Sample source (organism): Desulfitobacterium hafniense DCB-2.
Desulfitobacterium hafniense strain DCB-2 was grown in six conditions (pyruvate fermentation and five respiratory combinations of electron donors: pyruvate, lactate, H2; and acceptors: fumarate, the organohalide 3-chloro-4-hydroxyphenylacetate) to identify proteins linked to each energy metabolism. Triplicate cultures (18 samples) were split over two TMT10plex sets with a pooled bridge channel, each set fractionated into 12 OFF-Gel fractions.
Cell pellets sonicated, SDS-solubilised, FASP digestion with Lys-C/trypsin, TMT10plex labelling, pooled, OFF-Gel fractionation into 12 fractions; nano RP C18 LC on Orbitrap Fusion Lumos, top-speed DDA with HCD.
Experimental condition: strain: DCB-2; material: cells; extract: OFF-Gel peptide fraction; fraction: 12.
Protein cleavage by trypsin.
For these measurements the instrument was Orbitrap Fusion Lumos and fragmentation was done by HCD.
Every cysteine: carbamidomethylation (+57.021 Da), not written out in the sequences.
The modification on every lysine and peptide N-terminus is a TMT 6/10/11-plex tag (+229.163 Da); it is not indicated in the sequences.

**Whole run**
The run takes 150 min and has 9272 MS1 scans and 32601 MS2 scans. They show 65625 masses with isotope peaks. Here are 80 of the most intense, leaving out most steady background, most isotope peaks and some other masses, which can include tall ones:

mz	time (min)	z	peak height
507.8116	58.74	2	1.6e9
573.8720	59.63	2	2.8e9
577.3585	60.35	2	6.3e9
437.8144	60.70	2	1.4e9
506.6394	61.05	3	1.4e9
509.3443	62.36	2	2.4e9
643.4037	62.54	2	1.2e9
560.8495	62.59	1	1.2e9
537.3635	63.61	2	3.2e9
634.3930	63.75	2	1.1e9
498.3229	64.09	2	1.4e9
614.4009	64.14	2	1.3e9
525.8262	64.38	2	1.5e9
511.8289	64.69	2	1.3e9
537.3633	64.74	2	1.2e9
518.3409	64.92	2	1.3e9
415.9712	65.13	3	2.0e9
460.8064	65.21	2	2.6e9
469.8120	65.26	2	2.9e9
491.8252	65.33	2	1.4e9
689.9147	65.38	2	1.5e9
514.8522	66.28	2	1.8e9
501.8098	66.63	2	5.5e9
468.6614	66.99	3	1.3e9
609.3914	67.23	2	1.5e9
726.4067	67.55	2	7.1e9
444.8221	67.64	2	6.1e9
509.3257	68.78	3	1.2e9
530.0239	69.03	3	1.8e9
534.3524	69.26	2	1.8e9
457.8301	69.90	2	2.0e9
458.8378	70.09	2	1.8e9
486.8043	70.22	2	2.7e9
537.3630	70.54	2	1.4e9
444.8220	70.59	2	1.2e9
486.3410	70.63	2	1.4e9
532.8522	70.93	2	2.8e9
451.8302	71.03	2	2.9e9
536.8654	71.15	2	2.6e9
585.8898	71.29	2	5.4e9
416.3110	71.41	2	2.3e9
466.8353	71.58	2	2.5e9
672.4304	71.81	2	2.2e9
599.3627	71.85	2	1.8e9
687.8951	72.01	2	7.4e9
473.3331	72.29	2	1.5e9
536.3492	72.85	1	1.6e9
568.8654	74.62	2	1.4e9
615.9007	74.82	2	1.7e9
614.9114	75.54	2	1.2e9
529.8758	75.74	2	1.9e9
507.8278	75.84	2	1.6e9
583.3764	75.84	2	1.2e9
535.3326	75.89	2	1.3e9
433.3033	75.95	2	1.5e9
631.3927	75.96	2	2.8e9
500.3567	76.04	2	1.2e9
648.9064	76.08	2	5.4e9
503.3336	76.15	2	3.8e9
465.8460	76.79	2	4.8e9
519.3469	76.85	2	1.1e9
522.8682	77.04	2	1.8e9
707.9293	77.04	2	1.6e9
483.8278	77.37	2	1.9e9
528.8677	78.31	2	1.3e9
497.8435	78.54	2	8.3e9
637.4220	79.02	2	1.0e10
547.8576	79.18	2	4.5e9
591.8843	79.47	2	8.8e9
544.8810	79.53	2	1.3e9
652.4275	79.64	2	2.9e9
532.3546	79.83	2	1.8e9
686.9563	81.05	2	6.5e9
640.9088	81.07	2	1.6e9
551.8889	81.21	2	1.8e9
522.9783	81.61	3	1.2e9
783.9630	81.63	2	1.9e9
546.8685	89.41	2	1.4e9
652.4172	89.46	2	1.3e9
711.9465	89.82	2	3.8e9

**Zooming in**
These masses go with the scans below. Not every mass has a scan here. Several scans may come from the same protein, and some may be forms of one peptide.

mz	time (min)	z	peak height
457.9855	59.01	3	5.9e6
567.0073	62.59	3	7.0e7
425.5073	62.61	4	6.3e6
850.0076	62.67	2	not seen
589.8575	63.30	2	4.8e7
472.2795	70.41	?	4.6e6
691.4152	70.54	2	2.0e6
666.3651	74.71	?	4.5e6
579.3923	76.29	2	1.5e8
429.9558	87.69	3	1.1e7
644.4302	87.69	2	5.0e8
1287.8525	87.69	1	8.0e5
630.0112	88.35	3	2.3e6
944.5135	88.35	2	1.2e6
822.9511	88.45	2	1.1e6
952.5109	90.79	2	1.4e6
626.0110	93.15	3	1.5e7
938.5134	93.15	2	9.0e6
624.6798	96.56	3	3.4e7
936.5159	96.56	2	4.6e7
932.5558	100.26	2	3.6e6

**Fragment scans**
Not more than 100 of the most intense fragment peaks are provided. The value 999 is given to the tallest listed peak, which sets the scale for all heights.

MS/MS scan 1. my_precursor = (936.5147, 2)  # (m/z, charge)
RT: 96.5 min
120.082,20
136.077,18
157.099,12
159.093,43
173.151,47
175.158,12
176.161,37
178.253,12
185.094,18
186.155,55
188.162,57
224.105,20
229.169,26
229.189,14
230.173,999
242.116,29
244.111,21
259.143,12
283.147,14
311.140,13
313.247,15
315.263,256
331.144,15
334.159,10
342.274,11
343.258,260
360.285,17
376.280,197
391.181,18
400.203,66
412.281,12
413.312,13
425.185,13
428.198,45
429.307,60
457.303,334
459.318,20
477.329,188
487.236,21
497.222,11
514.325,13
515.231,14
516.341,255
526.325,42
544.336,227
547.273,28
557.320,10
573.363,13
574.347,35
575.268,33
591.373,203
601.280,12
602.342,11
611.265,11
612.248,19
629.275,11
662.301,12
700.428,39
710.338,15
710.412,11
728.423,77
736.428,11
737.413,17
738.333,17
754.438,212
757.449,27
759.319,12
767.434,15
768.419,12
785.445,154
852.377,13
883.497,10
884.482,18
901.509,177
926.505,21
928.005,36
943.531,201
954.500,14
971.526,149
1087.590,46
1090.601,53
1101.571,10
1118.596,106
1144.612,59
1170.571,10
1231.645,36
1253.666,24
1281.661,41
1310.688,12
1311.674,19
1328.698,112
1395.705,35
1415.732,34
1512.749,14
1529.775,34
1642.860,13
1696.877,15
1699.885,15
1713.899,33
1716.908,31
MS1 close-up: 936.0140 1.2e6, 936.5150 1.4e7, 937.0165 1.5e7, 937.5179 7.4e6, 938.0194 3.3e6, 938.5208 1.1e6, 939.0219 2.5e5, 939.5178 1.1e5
Ions assigned: 376.280 (y1), 477.329 (y2), 591.373 (y3), 754.438 (y4), 901.509 (y5), 1087.590 (y6), 1144.612 (y7), 1231.645 (y8), 1328.698 (y9), 1415.732 (y10), 1529.775 (y11), 343.258 (b1), 457.303 (b2), 544.336 (b3), 728.423 (b5), 785.445 (b6), 971.526 (b7), 1118.596 (b8), 1281.661 (b9), 1395.705 (b10), 459.318 (y2-18), 573.363 (y3-18), 574.347 (y3-17), 736.428 (y4-18), 737.413 (y4-17), 883.497 (y5-18), 884.482 (y5-17), 1310.688 (y9-18), 1311.674 (y9-17), 1512.749 (y11-17), 526.325 (b3-18), 710.412 (b5-18), 767.434 (b6-18), 768.419 (b6-17), 954.500 (b7-17), 1101.571 (b8-17), 315.263 (a1), 429.307 (a2), 516.341 (a3), 700.428 (a5), 757.449 (a6), 943.531 (a7), 1090.601 (a8), 1253.666 (a9), 928.005 (precursor-17^2), 157.099 (internal SP-28), 185.094 (internal SP), 224.105 (internal PSG-18), 242.116 (internal PSG), 244.111 (internal GW), 283.147 (internal FY-28), 311.140 (internal FY), 331.144 (internal SGW), 334.159 (internal WF), 391.181 (internal GWF), 425.185 (internal FYN), 428.198 (internal PSGW), 497.222 (internal WFY), 575.268 (internal PSGWF), 611.265 (internal WFYN), 738.333 (internal PSGWFY), 120.082 (imm F), 136.077 (imm Y), 159.093 (imm W), 230.173 (cleaved tag)
First choice: INSPSGWFYNTK
Estimated probability: 0.99
Not ruled out: none found
From: Sulfite reductase, dissimilatory-type alpha subunit (Dhaf_0252, B8G0Q1)

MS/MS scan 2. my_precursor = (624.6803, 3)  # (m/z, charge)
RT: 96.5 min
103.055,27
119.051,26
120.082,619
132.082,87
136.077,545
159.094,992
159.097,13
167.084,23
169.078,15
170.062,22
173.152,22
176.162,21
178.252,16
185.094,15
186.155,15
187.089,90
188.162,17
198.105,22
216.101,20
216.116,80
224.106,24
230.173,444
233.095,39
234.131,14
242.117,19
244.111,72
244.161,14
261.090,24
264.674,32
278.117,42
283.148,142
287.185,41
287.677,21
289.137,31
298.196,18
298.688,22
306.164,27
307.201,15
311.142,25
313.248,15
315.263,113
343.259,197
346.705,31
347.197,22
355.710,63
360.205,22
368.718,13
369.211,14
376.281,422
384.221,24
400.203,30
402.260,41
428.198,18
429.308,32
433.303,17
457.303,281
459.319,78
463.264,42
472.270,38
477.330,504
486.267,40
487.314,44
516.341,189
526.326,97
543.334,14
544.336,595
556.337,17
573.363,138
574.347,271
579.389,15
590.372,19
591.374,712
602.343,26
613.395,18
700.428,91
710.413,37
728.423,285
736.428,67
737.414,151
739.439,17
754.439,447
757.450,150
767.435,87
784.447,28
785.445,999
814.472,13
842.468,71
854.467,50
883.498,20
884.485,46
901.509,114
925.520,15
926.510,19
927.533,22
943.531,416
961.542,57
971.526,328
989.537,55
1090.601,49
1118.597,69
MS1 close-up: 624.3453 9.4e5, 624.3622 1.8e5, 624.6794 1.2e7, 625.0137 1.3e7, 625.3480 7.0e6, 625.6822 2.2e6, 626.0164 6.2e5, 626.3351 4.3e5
Same neutral mass as scan 1, at another charge and at about the same time. Shared peaks include that scan's b6, b7, b8, y1, y2, y3, y4 and y5.
Ions assigned: 376.281 (y1), 477.330 (y2), 591.374 (y3), 754.439 (y4), 901.509 (y5), 343.259 (b1), 457.303 (b2), 544.336 (b3), 728.423 (b5), 785.445 (b6), 971.526 (b7), 1118.597 (b8), 459.319 (y2-18), 573.363 (y3-18), 574.347 (y3-17), 287.185 (y3-18^2), 287.677 (y3-17^2), 736.428 (y4-18), 737.414 (y4-17), 368.718 (y4-18^2), 369.211 (y4-17^2), 883.498 (y5-18), 884.485 (y5-17), 526.326 (b3-18), 710.413 (b5-18), 767.435 (b6-18), 315.263 (a1), 429.308 (a2), 516.341 (a3), 700.428 (a5), 757.450 (a6), 943.531 (a7), 1090.601 (a8), 167.084 (internal SP-18), 185.094 (internal SP), 216.101 (internal NT), 216.116 (internal GW-28), 224.106 (internal PSG-18), 242.117 (internal PSG), 244.111 (internal GW), 278.117 (internal YN), 283.148 (internal FY-28), 311.142 (internal FY), 428.198 (internal PSGW), 120.082 (imm F), 136.077 (imm Y), 159.094 (imm W), 230.173 (cleaved tag)
First choice: INSPSGWFYNTK
Estimated probability: 0.99
Not ruled out: none found
From: Sulfite reductase, dissimilatory-type alpha subunit (Dhaf_0252, B8G0Q1)

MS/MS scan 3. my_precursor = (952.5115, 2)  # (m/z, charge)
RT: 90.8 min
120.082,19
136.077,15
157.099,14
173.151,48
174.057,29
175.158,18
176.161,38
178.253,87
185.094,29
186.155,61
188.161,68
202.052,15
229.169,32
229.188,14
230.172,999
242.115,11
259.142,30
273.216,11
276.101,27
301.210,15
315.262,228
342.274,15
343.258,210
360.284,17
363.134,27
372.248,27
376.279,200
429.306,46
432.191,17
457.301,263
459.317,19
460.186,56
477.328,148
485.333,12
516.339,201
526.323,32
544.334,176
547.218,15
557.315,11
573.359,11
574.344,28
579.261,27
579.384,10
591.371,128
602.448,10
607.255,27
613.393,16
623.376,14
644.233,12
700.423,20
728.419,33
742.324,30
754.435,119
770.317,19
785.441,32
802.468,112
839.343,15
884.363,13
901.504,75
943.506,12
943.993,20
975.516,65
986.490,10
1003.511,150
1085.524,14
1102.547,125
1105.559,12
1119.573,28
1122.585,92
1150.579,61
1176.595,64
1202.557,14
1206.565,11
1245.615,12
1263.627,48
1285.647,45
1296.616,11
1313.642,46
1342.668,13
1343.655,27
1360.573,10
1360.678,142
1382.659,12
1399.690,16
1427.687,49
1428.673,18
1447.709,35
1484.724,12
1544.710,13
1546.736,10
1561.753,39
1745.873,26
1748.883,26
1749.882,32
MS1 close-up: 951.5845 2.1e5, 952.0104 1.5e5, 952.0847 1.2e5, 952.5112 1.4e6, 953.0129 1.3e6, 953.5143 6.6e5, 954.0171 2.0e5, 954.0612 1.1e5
Against scan 2, the neutral mass is about 31.99 Da heavier. The peaks in common include scan 2's b3, b5, b6, y1, y2, y3, y4 and y5. Moved by the same mass: scan 2's b7 to 1003.511, b8 to 1150.579.
Ions assigned: 376.279 (y1), 477.328 (y2), 591.371 (y3), 754.435 (y4), 901.504 (y5), 1119.573 (y6), 1176.595 (y7), 1263.627 (y8), 1360.678 (y9), 1447.709 (y10), 1561.753 (y11), 343.258 (b1), 457.301 (b2), 544.334 (b3), 728.419 (b5), 785.441 (b6), 1003.511 (b7), 1150.579 (b8), 1313.642 (b9), 1427.687 (b10), 459.317 (y2-18), 573.359 (y3-18), 574.344 (y3-17), 1102.547 (y6-17), 1245.615 (y8-18), 1342.668 (y9-18), 1343.655 (y9-17), 526.323 (b3-18), 623.376 (b4-18), 986.490 (b7-17), 1296.616 (b9-17), 315.262 (a1), 429.306 (a2), 516.339 (a3), 700.423 (a5), 975.516 (a7), 1122.585 (a8), 1285.647 (a9), 1399.690 (a10), 943.506 (precursor-18^2), 943.993 (precursor-17^2), 157.099 (internal SP-28), 185.094 (internal SP), 242.115 (internal PSG), 276.101 (internal GW(diox)), 363.134 (internal SGW(diox)), 460.186 (internal PSGW(diox)), 607.255 (internal PSGW(diox)F), 770.317 (internal PSGW(diox)FY), 120.082 (imm F), 136.077 (imm Y), 230.172 (cleaved tag)
First choice: INSPSGW(diox)FYNTK
Estimated probability: 0.90
Not ruled out: none found
From: Sulfite reductase, dissimilatory-type alpha subunit (Dhaf_0252, B8G0Q1)

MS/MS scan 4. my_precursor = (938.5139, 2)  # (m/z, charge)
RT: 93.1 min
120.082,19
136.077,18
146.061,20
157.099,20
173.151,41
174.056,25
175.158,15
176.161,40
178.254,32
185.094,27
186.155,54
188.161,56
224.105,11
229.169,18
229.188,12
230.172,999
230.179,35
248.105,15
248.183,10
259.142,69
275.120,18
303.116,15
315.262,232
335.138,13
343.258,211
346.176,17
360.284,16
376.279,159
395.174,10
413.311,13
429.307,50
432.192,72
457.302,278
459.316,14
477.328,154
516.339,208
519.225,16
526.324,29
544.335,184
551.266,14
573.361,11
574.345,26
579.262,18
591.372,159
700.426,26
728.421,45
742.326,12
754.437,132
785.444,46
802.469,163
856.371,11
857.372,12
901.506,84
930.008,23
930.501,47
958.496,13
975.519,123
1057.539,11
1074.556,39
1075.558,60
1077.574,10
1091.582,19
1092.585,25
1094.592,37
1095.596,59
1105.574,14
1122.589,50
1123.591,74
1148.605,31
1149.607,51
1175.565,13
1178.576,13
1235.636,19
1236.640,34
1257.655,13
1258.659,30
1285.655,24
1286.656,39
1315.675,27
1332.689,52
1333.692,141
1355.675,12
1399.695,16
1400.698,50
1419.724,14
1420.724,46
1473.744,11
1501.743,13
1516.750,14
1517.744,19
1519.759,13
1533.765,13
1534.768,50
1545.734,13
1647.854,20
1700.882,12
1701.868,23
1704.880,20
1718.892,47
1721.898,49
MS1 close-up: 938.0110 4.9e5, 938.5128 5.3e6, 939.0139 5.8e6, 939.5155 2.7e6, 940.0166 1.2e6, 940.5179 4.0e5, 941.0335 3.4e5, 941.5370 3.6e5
Against scan 2, this peptide measures about 3.99 Da heavier. Recurring here: scan 2's b3, b5, b6, y1, y2, y3, y4 and y5. Shifted by that mass: that scan's b7 to 975.519, b8 to 1122.589.
Ions assigned: 376.279 (y1), 477.328 (y2), 591.372 (y3), 754.437 (y4), 901.506 (y5), 1091.582 (y6), 1148.605 (y7), 1235.636 (y8), 1332.689 (y9), 1419.724 (y10), 1533.765 (y11), 343.258 (b1), 457.302 (b2), 544.335 (b3), 728.421 (b5), 785.444 (b6), 975.519 (b7), 1122.589 (b8), 1285.655 (b9), 1399.695 (b10), 459.316 (y2-18), 573.361 (y3-18), 574.345 (y3-17), 1074.556 (y6-17), 1315.675 (y9-17), 1516.750 (y11-17), 526.324 (b3-18), 958.496 (b7-17), 315.262 (a1), 429.307 (a2), 516.339 (a3), 700.426 (a5), 1094.592 (a8), 1257.655 (a9), 157.099 (internal SP-28), 185.094 (internal SP), 248.105 (internal GW(kyn)), 335.138 (internal SGW(kyn)), 395.174 (internal GW(kyn)F), 432.192 (internal PSGW(kyn)), 579.262 (internal PSGW(kyn)F), 742.326 (internal PSGW(kyn)FY), 120.082 (imm F), 136.077 (imm Y), 230.172 (cleaved tag), 1092.585 (y6 M+1), 1517.744 (y11-17 M+1)
First choice: INSPSGW(kyn)FYNTK
Estimated probability: 0.90
Not ruled out: none found
From: Sulfite reductase, dissimilatory-type alpha subunit (Dhaf_0252, B8G0Q1)

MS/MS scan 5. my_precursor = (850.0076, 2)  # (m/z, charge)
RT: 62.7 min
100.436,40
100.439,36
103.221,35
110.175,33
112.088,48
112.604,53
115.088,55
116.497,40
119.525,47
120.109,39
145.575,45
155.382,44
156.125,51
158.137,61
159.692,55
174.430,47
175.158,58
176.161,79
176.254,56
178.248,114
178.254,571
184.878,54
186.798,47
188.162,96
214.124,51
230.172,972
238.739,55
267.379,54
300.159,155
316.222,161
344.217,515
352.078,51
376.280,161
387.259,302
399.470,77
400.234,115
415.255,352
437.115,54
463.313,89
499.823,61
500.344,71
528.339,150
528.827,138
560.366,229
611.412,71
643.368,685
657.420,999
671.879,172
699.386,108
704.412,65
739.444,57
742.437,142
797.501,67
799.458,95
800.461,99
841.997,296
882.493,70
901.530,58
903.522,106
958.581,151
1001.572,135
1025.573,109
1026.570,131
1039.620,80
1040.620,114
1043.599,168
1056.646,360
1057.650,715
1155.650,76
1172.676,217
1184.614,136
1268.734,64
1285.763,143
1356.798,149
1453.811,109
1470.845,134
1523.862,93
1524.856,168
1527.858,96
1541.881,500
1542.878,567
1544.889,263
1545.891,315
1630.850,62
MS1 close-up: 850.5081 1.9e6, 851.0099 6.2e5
Ions assigned: 376.280 (y1), 463.313 (y2), 560.366 (y3), 657.420 (y4), 1056.646 (y8), 528.827 (y8^2), 344.217 (b1), 415.255 (b2), 528.339 (b3), 643.368 (b4), 742.437 (b5), 799.458 (b6), 1039.620 (y8-17), 1025.573 (b8-17), 316.222 (a1), 387.259 (a2), 500.344 (a3), 300.159 (internal ALD), 400.234 (internal VGSR), 112.088 (imm R-17), 230.172 (cleaved tag), 1026.570 (b8-17 M+1)
First choice: NALDVGSRPPSK
Estimated probability: 0.99
Not ruled out: none found
From: NADPH-dependent FMN reductase (Dhaf_2303, B8FTA0)

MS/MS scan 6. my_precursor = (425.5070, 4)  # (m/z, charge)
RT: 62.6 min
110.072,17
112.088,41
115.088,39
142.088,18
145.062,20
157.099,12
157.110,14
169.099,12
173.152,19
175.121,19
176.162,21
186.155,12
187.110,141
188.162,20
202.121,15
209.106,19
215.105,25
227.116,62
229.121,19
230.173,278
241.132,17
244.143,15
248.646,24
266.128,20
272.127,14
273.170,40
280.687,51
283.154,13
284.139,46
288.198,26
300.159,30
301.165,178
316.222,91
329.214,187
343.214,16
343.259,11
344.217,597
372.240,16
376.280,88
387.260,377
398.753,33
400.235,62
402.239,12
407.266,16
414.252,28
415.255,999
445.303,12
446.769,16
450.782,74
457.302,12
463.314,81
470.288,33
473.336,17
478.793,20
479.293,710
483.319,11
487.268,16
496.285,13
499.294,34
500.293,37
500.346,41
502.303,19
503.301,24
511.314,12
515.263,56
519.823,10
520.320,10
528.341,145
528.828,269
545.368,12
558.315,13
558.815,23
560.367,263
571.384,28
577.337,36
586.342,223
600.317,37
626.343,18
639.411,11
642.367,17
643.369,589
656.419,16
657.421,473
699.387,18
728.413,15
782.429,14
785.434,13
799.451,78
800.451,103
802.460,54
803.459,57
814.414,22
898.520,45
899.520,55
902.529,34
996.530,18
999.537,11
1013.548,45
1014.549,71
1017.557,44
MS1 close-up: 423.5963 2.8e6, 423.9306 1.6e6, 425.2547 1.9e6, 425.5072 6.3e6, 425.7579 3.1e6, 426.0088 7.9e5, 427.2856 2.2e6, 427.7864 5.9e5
The same neutral mass as scan 5, at another charge and at about the same time. The peaks in common include scan 5's b2, b3, b4, y1, y2, y3, y4 and y8^2.
Ions assigned: 376.280 (y1), 463.314 (y2), 560.367 (y3), 280.687 (y3^2), 657.421 (y4), 329.214 (y4^2), 407.266 (y5^2), 450.782 (y6^2), 479.293 (y7^2), 528.828 (y8^2), 586.342 (y9^2), 344.217 (b1), 415.255 (b2), 528.341 (b3), 643.369 (b4), 445.303 (y2-18), 639.411 (y4-18), 398.753 (y5-17^2), 470.288 (y7-18^2), 519.823 (y8-18^2), 520.320 (y8-17^2), 577.337 (y9-18^2), 511.314 (b3-17), 626.343 (b4-17), 782.429 (b6-17), 316.222 (a1), 387.260 (a2), 500.346 (a3), 145.062 (internal GS), 157.099 (internal VG), 187.110 (internal DV-28), 215.105 (internal DV), 229.121 (internal LD), 244.143 (internal SR), 272.127 (internal DVG), 283.154 (internal GSR-18), 300.159 (internal ALD), 301.165 (internal GSR), 400.235 (internal VGSR), 112.088 (imm R-17), 230.173 (cleaved tag)
First choice: NALDVGSRPPSK
Estimated probability: 0.99
Not ruled out: none found
From: NADPH-dependent FMN reductase (Dhaf_2303, B8FTA0)

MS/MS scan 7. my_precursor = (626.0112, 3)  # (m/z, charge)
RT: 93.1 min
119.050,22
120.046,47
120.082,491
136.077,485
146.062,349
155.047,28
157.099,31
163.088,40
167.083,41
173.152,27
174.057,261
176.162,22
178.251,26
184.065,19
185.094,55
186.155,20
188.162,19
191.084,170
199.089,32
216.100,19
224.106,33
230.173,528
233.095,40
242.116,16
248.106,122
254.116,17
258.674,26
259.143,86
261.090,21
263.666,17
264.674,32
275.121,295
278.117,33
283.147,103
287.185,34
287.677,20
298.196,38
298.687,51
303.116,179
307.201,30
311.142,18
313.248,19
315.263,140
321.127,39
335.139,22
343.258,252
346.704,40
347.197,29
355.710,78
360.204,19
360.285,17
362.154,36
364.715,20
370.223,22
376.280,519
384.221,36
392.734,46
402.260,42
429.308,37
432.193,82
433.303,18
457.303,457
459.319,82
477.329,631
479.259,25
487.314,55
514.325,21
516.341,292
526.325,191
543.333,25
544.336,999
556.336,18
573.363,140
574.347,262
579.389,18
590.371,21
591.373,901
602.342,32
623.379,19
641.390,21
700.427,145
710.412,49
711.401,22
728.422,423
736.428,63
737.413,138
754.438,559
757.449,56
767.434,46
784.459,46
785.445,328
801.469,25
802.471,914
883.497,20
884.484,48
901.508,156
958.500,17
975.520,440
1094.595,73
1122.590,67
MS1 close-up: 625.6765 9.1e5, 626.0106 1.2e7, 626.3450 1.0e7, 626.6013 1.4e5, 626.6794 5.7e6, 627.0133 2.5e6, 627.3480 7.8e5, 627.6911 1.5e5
The same neutral mass as scan 4, at another charge and at about the same time. Recurring here: scan 4's b6, b7, b8, y1, y2, y3, y4 and y5.
Ions assigned: 376.280 (y1), 477.329 (y2), 591.373 (y3), 754.438 (y4), 901.508 (y5), 343.258 (b1), 457.303 (b2), 544.336 (b3), 641.390 (b4), 728.422 (b5), 785.445 (b6), 975.520 (b7), 1122.590 (b8), 459.319 (y2-18), 573.363 (y3-18), 574.347 (y3-17), 287.185 (y3-18^2), 287.677 (y3-17^2), 736.428 (y4-18), 737.413 (y4-17), 883.497 (y5-18), 884.484 (y5-17), 526.325 (b3-18), 623.379 (b4-18), 710.412 (b5-18), 711.401 (b5-17), 767.434 (b6-18), 958.500 (b7-17), 315.263 (a1), 429.308 (a2), 516.341 (a3), 700.427 (a5), 757.449 (a6), 1094.595 (a8), 157.099 (internal SP-28), 167.083 (internal SP-18), 185.094 (internal SP), 216.100 (internal NT), 224.106 (internal PSG-18), 242.116 (internal PSG), 248.106 (internal GW(kyn)), 278.117 (internal YN), 283.147 (internal FY-28), 311.142 (internal FY), 335.139 (internal SGW(kyn)), 432.193 (internal PSGW(kyn)), 120.082 (imm F), 136.077 (imm Y), 230.173 (cleaved tag)
First choice: INSPSGW(kyn)FYNTK
Estimated probability: 0.90
Not ruled out: none found
From: Sulfite reductase, dissimilatory-type alpha subunit (Dhaf_0252, B8G0Q1)

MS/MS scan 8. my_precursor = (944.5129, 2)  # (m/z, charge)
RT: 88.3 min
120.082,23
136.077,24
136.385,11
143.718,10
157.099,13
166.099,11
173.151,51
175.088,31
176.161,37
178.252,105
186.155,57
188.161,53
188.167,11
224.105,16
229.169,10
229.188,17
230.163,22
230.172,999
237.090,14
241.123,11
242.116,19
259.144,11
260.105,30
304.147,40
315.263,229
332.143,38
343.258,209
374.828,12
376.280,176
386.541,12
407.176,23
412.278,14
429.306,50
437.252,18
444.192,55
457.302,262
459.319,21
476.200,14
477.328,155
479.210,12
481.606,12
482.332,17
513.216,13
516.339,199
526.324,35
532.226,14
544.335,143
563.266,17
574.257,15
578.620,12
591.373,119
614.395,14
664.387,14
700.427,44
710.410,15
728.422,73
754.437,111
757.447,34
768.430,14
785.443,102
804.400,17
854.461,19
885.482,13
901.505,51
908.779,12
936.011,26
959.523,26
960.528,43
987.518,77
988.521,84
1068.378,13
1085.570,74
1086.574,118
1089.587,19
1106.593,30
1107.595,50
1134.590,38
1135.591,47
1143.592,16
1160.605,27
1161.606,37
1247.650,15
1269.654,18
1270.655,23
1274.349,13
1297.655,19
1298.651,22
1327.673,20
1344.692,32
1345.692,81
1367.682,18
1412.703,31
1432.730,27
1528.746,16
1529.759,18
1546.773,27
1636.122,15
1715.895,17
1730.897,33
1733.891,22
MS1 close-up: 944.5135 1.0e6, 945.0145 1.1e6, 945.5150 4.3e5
Compared with scan 2, this peptide measures about 15.99 Da heavier. Shared peaks include that scan's b3, b5, b6, y1, y2, y3, y4 and y5. Moved by the same mass: scan 2's b7 to 987.518, b8 to 1134.590.
Ions assigned: 376.280 (y1), 477.328 (y2), 591.373 (y3), 754.437 (y4), 901.505 (y5), 1160.605 (y7), 1247.650 (y8), 1344.692 (y9), 343.258 (b1), 457.302 (b2), 544.335 (b3), 728.422 (b5), 785.443 (b6), 987.518 (b7), 1134.590 (b8), 1297.655 (b9), 459.319 (y2-18), 1085.570 (y6-18), 1327.673 (y9-17), 1528.746 (y11-17), 526.324 (b3-18), 710.410 (b5-18), 315.263 (a1), 429.306 (a2), 516.339 (a3), 700.427 (a5), 757.447 (a6), 959.523 (a7), 1106.593 (a8), 1269.654 (a9), 224.105 (internal PSG-18), 242.116 (internal PSG), 260.105 (internal GW(ox)), 407.176 (internal GW(ox)F), 444.192 (internal PSGW(ox)), 513.216 (internal W(ox)FY), 120.082 (imm F), 136.077 (imm Y), 230.172 (cleaved tag), 988.521 (b7 M+1), 1135.591 (b8 M+1), 1161.606 (y7 M+1), 1270.655 (a9 M+1), 1298.651 (b9 M+1), 1529.759 (y11-17 M+1)
First choice: INSPSGW(ox)FYNTK
Estimated probability: 0.90
Not ruled out: none found
From: Sulfite reductase, dissimilatory-type alpha subunit (Dhaf_0252, B8G0Q1)

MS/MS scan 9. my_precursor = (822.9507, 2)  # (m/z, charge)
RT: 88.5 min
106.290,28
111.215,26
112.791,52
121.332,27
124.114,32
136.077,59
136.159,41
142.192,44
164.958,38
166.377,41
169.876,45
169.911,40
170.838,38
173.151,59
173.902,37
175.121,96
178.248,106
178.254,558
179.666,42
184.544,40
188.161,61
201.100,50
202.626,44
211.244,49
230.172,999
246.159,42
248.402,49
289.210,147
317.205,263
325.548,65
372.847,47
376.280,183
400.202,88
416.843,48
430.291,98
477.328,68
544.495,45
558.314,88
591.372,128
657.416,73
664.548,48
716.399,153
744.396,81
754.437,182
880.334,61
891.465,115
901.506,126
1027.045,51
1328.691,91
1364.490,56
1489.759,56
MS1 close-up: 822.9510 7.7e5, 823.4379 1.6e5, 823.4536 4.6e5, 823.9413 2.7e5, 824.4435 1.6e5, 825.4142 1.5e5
Relative to scan 1, this peptide measures about 227.13 Da lighter. Shared peaks include scan 1's y1, y2, y3, y4, y5 and y9. Moved by the same mass: scan 1's b3 to 317.205 (b1 here), b6 to 558.314 (b4 here), b7 to 744.396 (b5 here), b8 to 891.465 (b6 here).
Ions assigned: 376.280 (y1), 477.328 (y2), 591.372 (y3), 754.437 (y4), 901.506 (y5), 1328.691 (y9), 317.205 (b1), 558.314 (b4), 744.396 (b5), 891.465 (b6), 289.210 (a1), 716.399 (a5), 136.077 (imm Y), 230.172 (cleaved tag)
First choice: SPSGWFYNTK
Estimated probability: 0.99
Not ruled out: none found
From: Sulfite reductase, dissimilatory-type alpha subunit (Dhaf_0252, B8G0Q1)

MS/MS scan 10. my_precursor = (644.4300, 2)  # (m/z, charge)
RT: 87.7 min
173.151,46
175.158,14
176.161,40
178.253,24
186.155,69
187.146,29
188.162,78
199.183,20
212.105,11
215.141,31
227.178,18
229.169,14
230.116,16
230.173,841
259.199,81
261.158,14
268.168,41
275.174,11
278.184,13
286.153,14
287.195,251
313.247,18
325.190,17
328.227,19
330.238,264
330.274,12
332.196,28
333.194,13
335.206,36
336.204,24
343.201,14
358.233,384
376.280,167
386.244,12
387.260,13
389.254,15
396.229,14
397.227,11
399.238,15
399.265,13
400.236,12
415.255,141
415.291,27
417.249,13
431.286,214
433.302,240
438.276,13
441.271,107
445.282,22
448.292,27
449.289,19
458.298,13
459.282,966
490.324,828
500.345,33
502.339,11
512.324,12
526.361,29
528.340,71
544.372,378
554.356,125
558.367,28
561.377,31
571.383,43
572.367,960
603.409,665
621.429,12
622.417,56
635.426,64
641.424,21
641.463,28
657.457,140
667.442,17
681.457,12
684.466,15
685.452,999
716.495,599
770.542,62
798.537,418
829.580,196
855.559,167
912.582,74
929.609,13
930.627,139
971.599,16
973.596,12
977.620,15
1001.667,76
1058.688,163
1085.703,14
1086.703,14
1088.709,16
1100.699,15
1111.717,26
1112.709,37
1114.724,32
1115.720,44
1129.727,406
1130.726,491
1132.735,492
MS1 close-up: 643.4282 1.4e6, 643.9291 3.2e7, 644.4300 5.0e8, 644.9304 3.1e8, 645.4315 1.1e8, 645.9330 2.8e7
Ions assigned: 376.280 (y1), 433.302 (y2), 490.324 (y3), 603.409 (y4), 716.495 (y5), 829.580 (y6), 415.291 (y6^2), 930.627 (y7), 1001.667 (y8), 287.195 (b1), 358.233 (b2), 459.282 (b3), 572.367 (b4), 685.452 (b5), 798.537 (b6), 855.559 (b7), 912.582 (b8), 441.271 (b3-18), 554.356 (b4-18), 667.442 (b5-18), 259.199 (a1), 330.238 (a2), 431.286 (a3), 544.372 (a4), 657.457 (a5), 770.542 (a6), 635.426 (precursor-18^2), 187.146 (internal TI-28), 199.183 (internal IL-28), 215.141 (internal TI), 227.178 (internal IL), 328.227 (internal TIL), 399.265 (internal ATIL), 230.173 (cleaved tag)
First choice: GATILLGGK
Estimated probability: 0.99
Not ruled out: none found
From: Sulfite reductase, dissimilatory-type alpha subunit (Dhaf_0252, B8G0Q1)

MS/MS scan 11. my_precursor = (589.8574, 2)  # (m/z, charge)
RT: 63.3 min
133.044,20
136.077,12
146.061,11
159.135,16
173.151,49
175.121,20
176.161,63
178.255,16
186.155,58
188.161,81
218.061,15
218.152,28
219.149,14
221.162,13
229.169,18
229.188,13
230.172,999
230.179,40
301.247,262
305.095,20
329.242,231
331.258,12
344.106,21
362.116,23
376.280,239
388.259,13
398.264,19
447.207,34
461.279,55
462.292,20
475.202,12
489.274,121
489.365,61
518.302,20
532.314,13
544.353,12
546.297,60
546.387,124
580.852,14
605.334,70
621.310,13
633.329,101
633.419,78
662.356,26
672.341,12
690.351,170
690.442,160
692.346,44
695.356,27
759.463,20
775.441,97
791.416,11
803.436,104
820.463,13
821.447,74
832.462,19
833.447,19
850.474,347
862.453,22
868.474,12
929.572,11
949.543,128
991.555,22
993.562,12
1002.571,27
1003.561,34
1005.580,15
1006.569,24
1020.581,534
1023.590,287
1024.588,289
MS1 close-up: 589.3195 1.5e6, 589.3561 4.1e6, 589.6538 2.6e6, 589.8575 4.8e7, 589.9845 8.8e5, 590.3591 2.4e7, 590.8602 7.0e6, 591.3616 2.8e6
Ions assigned: 376.280 (y1), 489.365 (y2), 546.387 (y3), 633.419 (y4), 690.442 (y5), 850.474 (y6), 329.242 (b1), 489.274 (b2), 546.297 (b3), 633.329 (b4), 690.351 (b5), 803.436 (b6), 832.462 (y6-18), 833.447 (y6-17), 672.341 (b5-18), 301.247 (a1), 461.279 (a2), 518.302 (a3), 605.334 (a4), 662.356 (a5), 775.441 (a6), 580.852 (precursor-18^2), 305.095 (internal CGS), 362.116 (internal CGSG), 133.044 (imm C(cam)), 230.172 (cleaved tag)
First choice: VCGSGLK
Estimated probability: 0.99
Not ruled out: none found
From: Acetyl-CoA acetyltransferase (Dhaf_2857, B8FXG1)

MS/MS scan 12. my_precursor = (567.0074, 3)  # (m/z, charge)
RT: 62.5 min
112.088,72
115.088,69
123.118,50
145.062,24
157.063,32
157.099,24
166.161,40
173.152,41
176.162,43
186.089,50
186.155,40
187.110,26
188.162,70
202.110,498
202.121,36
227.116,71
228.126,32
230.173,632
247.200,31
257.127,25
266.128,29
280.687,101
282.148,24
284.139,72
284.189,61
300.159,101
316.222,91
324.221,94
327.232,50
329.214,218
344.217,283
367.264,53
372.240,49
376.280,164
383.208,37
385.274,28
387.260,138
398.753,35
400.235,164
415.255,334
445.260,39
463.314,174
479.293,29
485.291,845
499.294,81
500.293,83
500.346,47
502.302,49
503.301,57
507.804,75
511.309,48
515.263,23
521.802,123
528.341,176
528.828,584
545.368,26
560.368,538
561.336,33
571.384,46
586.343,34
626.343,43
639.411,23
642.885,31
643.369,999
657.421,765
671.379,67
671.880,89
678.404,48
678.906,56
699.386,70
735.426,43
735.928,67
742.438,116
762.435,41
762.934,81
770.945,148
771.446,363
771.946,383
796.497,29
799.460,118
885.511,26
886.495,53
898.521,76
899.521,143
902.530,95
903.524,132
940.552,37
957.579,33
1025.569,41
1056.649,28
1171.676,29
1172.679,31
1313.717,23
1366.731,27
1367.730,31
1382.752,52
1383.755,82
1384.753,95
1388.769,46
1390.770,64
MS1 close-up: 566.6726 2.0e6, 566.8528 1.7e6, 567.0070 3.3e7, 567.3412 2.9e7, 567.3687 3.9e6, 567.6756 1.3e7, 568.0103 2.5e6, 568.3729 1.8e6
Same neutral mass as scan 5, in a different charge state and at about the same time. The peaks in common include scan 5's b5, b6, y1, y2, y3, y4, y8 and y8^2.
Ions assigned: 376.280 (y1), 463.314 (y2), 560.368 (y3), 280.687 (y3^2), 657.421 (y4), 329.214 (y4^2), 957.579 (y7), 479.293 (y7^2), 1056.649 (y8), 528.828 (y8^2), 1171.676 (y9), 586.343 (y9^2), 642.885 (y10^2), 678.404 (y11^2), 344.217 (b1), 415.255 (b2), 528.341 (b3), 643.369 (b4), 742.438 (b5), 799.460 (b6), 886.495 (b7), 521.802 (b8^2), 639.411 (y4-18), 796.497 (y5-17), 398.753 (y5-17^2), 940.552 (y7-17), 511.309 (b3-17), 626.343 (b4-17), 1025.569 (b8-17), 316.222 (a1), 387.260 (a2), 500.346 (a3), 561.336 (precursor-17^3), 145.062 (internal GS), 157.099 (internal VG), 282.148 (internal PPS), 300.159 (internal ALD), 400.235 (internal VGSR), 112.088 (imm R-17), 230.173 (cleaved tag), 678.906 (y11^2 M+1), 1172.679 (y9 M+1)
First choice: NALDVGSRPPSK
Estimated probability: 0.99
Not ruled out: none found
From: NADPH-dependent FMN reductase (Dhaf_2303, B8FTA0)

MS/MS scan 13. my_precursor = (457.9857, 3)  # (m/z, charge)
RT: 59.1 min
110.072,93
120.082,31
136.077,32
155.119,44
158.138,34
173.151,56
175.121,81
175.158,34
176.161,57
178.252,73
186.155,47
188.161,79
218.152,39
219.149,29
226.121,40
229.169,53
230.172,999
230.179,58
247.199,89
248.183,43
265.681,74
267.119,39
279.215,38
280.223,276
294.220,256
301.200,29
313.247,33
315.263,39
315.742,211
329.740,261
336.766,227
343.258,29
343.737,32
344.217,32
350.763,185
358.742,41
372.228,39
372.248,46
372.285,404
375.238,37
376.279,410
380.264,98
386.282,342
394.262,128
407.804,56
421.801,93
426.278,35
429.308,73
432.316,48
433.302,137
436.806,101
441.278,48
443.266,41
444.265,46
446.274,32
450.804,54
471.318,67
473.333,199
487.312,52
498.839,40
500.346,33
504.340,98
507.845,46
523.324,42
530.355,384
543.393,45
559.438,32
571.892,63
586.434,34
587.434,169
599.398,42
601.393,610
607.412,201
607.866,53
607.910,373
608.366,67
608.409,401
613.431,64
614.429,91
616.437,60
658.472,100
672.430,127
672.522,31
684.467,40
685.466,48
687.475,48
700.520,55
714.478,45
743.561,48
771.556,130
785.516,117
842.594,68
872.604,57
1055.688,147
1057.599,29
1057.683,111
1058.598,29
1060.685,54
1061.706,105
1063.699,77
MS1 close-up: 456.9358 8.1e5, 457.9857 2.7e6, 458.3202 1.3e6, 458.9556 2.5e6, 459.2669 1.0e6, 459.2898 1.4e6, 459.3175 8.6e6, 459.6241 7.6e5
Ions assigned: 376.279 (y1), 433.302 (y2), 530.355 (y3), 265.681 (y3^2), 601.393 (y4), 301.200 (y4^2), 714.478 (y5), 785.516 (y6), 587.434 (b1), 294.220 (b1^2), 658.472 (b2), 329.740 (b2^2), 771.556 (b3), 386.282 (b3^2), 842.594 (b4), 421.801 (b4^2), 498.839 (b6^2), 559.438 (a1), 743.561 (a3), 226.121 (internal APG), 230.172 (cleaved tag)
First choice: KAIAPGK
Estimated probability: 0.98
Not ruled out: none found
From: Sulfite reductase, dissimilatory-type alpha subunit (Dhaf_0252, B8G0Q1)

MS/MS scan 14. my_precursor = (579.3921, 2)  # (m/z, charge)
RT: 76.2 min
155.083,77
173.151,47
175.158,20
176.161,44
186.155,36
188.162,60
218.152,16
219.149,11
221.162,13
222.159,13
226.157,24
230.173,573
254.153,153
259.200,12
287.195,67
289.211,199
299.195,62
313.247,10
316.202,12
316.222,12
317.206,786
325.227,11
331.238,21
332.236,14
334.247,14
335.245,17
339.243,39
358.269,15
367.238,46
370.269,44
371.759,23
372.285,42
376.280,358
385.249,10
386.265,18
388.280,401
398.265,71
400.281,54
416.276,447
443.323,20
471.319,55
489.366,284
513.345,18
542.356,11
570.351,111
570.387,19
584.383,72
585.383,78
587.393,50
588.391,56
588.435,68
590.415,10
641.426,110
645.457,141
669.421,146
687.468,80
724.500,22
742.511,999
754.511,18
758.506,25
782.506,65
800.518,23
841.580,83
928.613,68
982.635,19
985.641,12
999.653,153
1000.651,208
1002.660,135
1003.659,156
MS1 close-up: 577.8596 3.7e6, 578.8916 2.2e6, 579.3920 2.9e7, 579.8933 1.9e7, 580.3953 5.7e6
Ions assigned: 376.280 (y1), 489.366 (y2), 588.435 (y3), 645.457 (y4), 742.511 (y5), 371.759 (y5^2), 841.580 (y6), 317.206 (b1), 416.276 (b2), 570.351 (b4), 669.421 (b5), 782.506 (b6), 358.269 (y1-18), 398.265 (b2-18), 289.211 (a1), 388.280 (a2), 542.356 (a4), 641.426 (a5), 754.511 (a6), 570.387 (precursor-18^2), 155.083 (internal PG), 254.153 (internal VPG), 367.238 (internal PGVL), 230.173 (cleaved tag)
First choice: SVPGVLK
Estimated probability: 0.99
Not ruled out: none found
From: NADPH-dependent FMN reductase (Dhaf_2303, B8FTA0)

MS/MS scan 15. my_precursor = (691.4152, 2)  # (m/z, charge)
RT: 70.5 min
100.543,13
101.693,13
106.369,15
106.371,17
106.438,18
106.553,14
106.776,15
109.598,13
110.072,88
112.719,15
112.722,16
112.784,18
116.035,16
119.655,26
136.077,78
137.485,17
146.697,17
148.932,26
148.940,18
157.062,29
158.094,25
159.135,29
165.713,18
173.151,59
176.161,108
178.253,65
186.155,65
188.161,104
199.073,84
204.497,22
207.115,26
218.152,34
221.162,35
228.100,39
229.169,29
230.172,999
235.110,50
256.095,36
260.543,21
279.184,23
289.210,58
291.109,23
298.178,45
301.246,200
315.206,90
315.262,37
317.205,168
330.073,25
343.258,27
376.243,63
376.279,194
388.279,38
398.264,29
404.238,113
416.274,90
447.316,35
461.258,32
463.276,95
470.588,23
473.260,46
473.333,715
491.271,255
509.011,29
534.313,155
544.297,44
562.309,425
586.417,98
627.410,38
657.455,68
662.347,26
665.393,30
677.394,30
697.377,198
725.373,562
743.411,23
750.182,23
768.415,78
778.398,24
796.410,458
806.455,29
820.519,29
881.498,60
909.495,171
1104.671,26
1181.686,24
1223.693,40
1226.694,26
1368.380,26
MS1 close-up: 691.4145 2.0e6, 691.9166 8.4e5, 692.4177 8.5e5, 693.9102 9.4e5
Ions assigned: 376.279 (y1), 473.333 (y2), 586.417 (y3), 657.455 (y4), 820.519 (y5), 317.205 (b1), 404.238 (b2), 491.271 (b3), 562.309 (b4), 725.373 (b5), 796.410 (b6), 909.495 (b7), 473.260 (b3-18), 544.297 (b4-18), 778.398 (b6-18), 289.210 (a1), 376.243 (a2), 463.276 (a3), 534.313 (a4), 697.377 (a5), 768.415 (a6), 881.498 (a7), 207.115 (internal AY-28), 235.110 (internal AY), 136.077 (imm Y), 230.172 (cleaved tag)
First choice: SSSAYALPK
Estimated probability: 0.99
Not ruled out: none found
From: Acetyl-CoA acetyltransferase (Dhaf_2857, B8FXG1)

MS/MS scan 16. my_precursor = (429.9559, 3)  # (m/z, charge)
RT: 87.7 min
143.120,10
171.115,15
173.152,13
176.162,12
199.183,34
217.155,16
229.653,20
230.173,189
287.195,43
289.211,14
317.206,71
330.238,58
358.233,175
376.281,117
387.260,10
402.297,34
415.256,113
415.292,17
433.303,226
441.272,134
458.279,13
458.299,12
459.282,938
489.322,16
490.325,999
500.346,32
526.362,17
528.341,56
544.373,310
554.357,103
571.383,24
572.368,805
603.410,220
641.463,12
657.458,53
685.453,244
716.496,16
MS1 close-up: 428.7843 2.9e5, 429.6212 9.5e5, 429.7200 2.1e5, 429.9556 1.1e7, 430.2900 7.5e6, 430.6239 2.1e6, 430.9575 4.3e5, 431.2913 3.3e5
Same neutral mass as scan 10, in a different charge state and at about the same time. The peaks in common include scan 10's b4, b5, y1, y2, y3, y4, y5 and y6^2.
Ions assigned: 376.281 (y1), 433.303 (y2), 217.155 (y2^2), 490.325 (y3), 603.410 (y4), 716.496 (y5), 415.292 (y6^2), 287.195 (b1), 358.233 (b2), 459.282 (b3), 572.368 (b4), 685.453 (b5), 441.272 (b3-18), 554.357 (b4-18), 330.238 (a2), 544.373 (a4), 657.458 (a5), 143.120 (internal LG-28), 171.115 (internal LG), 230.173 (cleaved tag)
First choice: GATILLGGK
Estimated probability: 0.99
Not ruled out: none found
From: Sulfite reductase, dissimilatory-type alpha subunit (Dhaf_0252, B8G0Q1)

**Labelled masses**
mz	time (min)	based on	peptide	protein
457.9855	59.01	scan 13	KAIAPGK	Sulfite reductase, dissimilatory-type alpha subunit (B8G0Q1)
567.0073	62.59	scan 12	NALDVGSRPPSK	NADPH-dependent FMN reductase (B8FTA0)
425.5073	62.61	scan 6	NALDVGSRPPSK	NADPH-dependent FMN reductase (B8FTA0)
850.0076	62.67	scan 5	NALDVGSRPPSK	NADPH-dependent FMN reductase (B8FTA0)
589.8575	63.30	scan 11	VCGSGLK	Acetyl-CoA acetyltransferase (B8FXG1)
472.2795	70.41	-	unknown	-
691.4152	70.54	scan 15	SSSAYALPK	Acetyl-CoA acetyltransferase (B8FXG1)
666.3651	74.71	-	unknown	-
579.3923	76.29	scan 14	SVPGVLK	NADPH-dependent FMN reductase (B8FTA0)
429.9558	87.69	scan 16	GATILLGGK	Sulfite reductase, dissimilatory-type alpha subunit (B8G0Q1)
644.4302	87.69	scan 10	GATILLGGK	Sulfite reductase, dissimilatory-type alpha subunit (B8G0Q1)
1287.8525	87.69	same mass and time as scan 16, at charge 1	GATILLGGK	Sulfite reductase, dissimilatory-type alpha subunit (B8G0Q1)
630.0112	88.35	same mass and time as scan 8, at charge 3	INSPSGW(ox)FYNTK	Sulfite reductase, dissimilatory-type alpha subunit (B8G0Q1)
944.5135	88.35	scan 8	INSPSGW(ox)FYNTK	Sulfite reductase, dissimilatory-type alpha subunit (B8G0Q1)
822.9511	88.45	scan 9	SPSGWFYNTK	Sulfite reductase, dissimilatory-type alpha subunit (B8G0Q1)
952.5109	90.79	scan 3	INSPSGW(diox)FYNTK	Sulfite reductase, dissimilatory-type alpha subunit (B8G0Q1)
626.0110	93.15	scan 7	INSPSGW(kyn)FYNTK	Sulfite reductase, dissimilatory-type alpha subunit (B8G0Q1)
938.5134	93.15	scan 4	INSPSGW(kyn)FYNTK	Sulfite reductase, dissimilatory-type alpha subunit (B8G0Q1)
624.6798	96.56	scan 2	INSPSGWFYNTK	Sulfite reductase, dissimilatory-type alpha subunit (B8G0Q1)
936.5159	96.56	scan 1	INSPSGWFYNTK	Sulfite reductase, dissimilatory-type alpha subunit (B8G0Q1)
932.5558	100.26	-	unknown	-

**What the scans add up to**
- Scans 1, 2, 3, 4, 7, 8, 9, 10, 13 and 16: 4 peptides of Sulfite reductase, dissimilatory-type alpha subunit (Dhaf_0252, B8G0Q1). These scans cover residues 89-100, 288-294 and 297-305 of its 397 residues.
- Scans 5, 6, 12 and 14: 2 peptides of NADPH-dependent FMN reductase (Dhaf_2303, B8FTA0). These scans cover residues 84-102 of its 187 residues.
- Scans 11 and 15: 2 peptides of Acetyl-CoA acetyltransferase (Dhaf_2857, B8FXG1). These scans cover residues 87-93 and 119-127 of its 392 residues.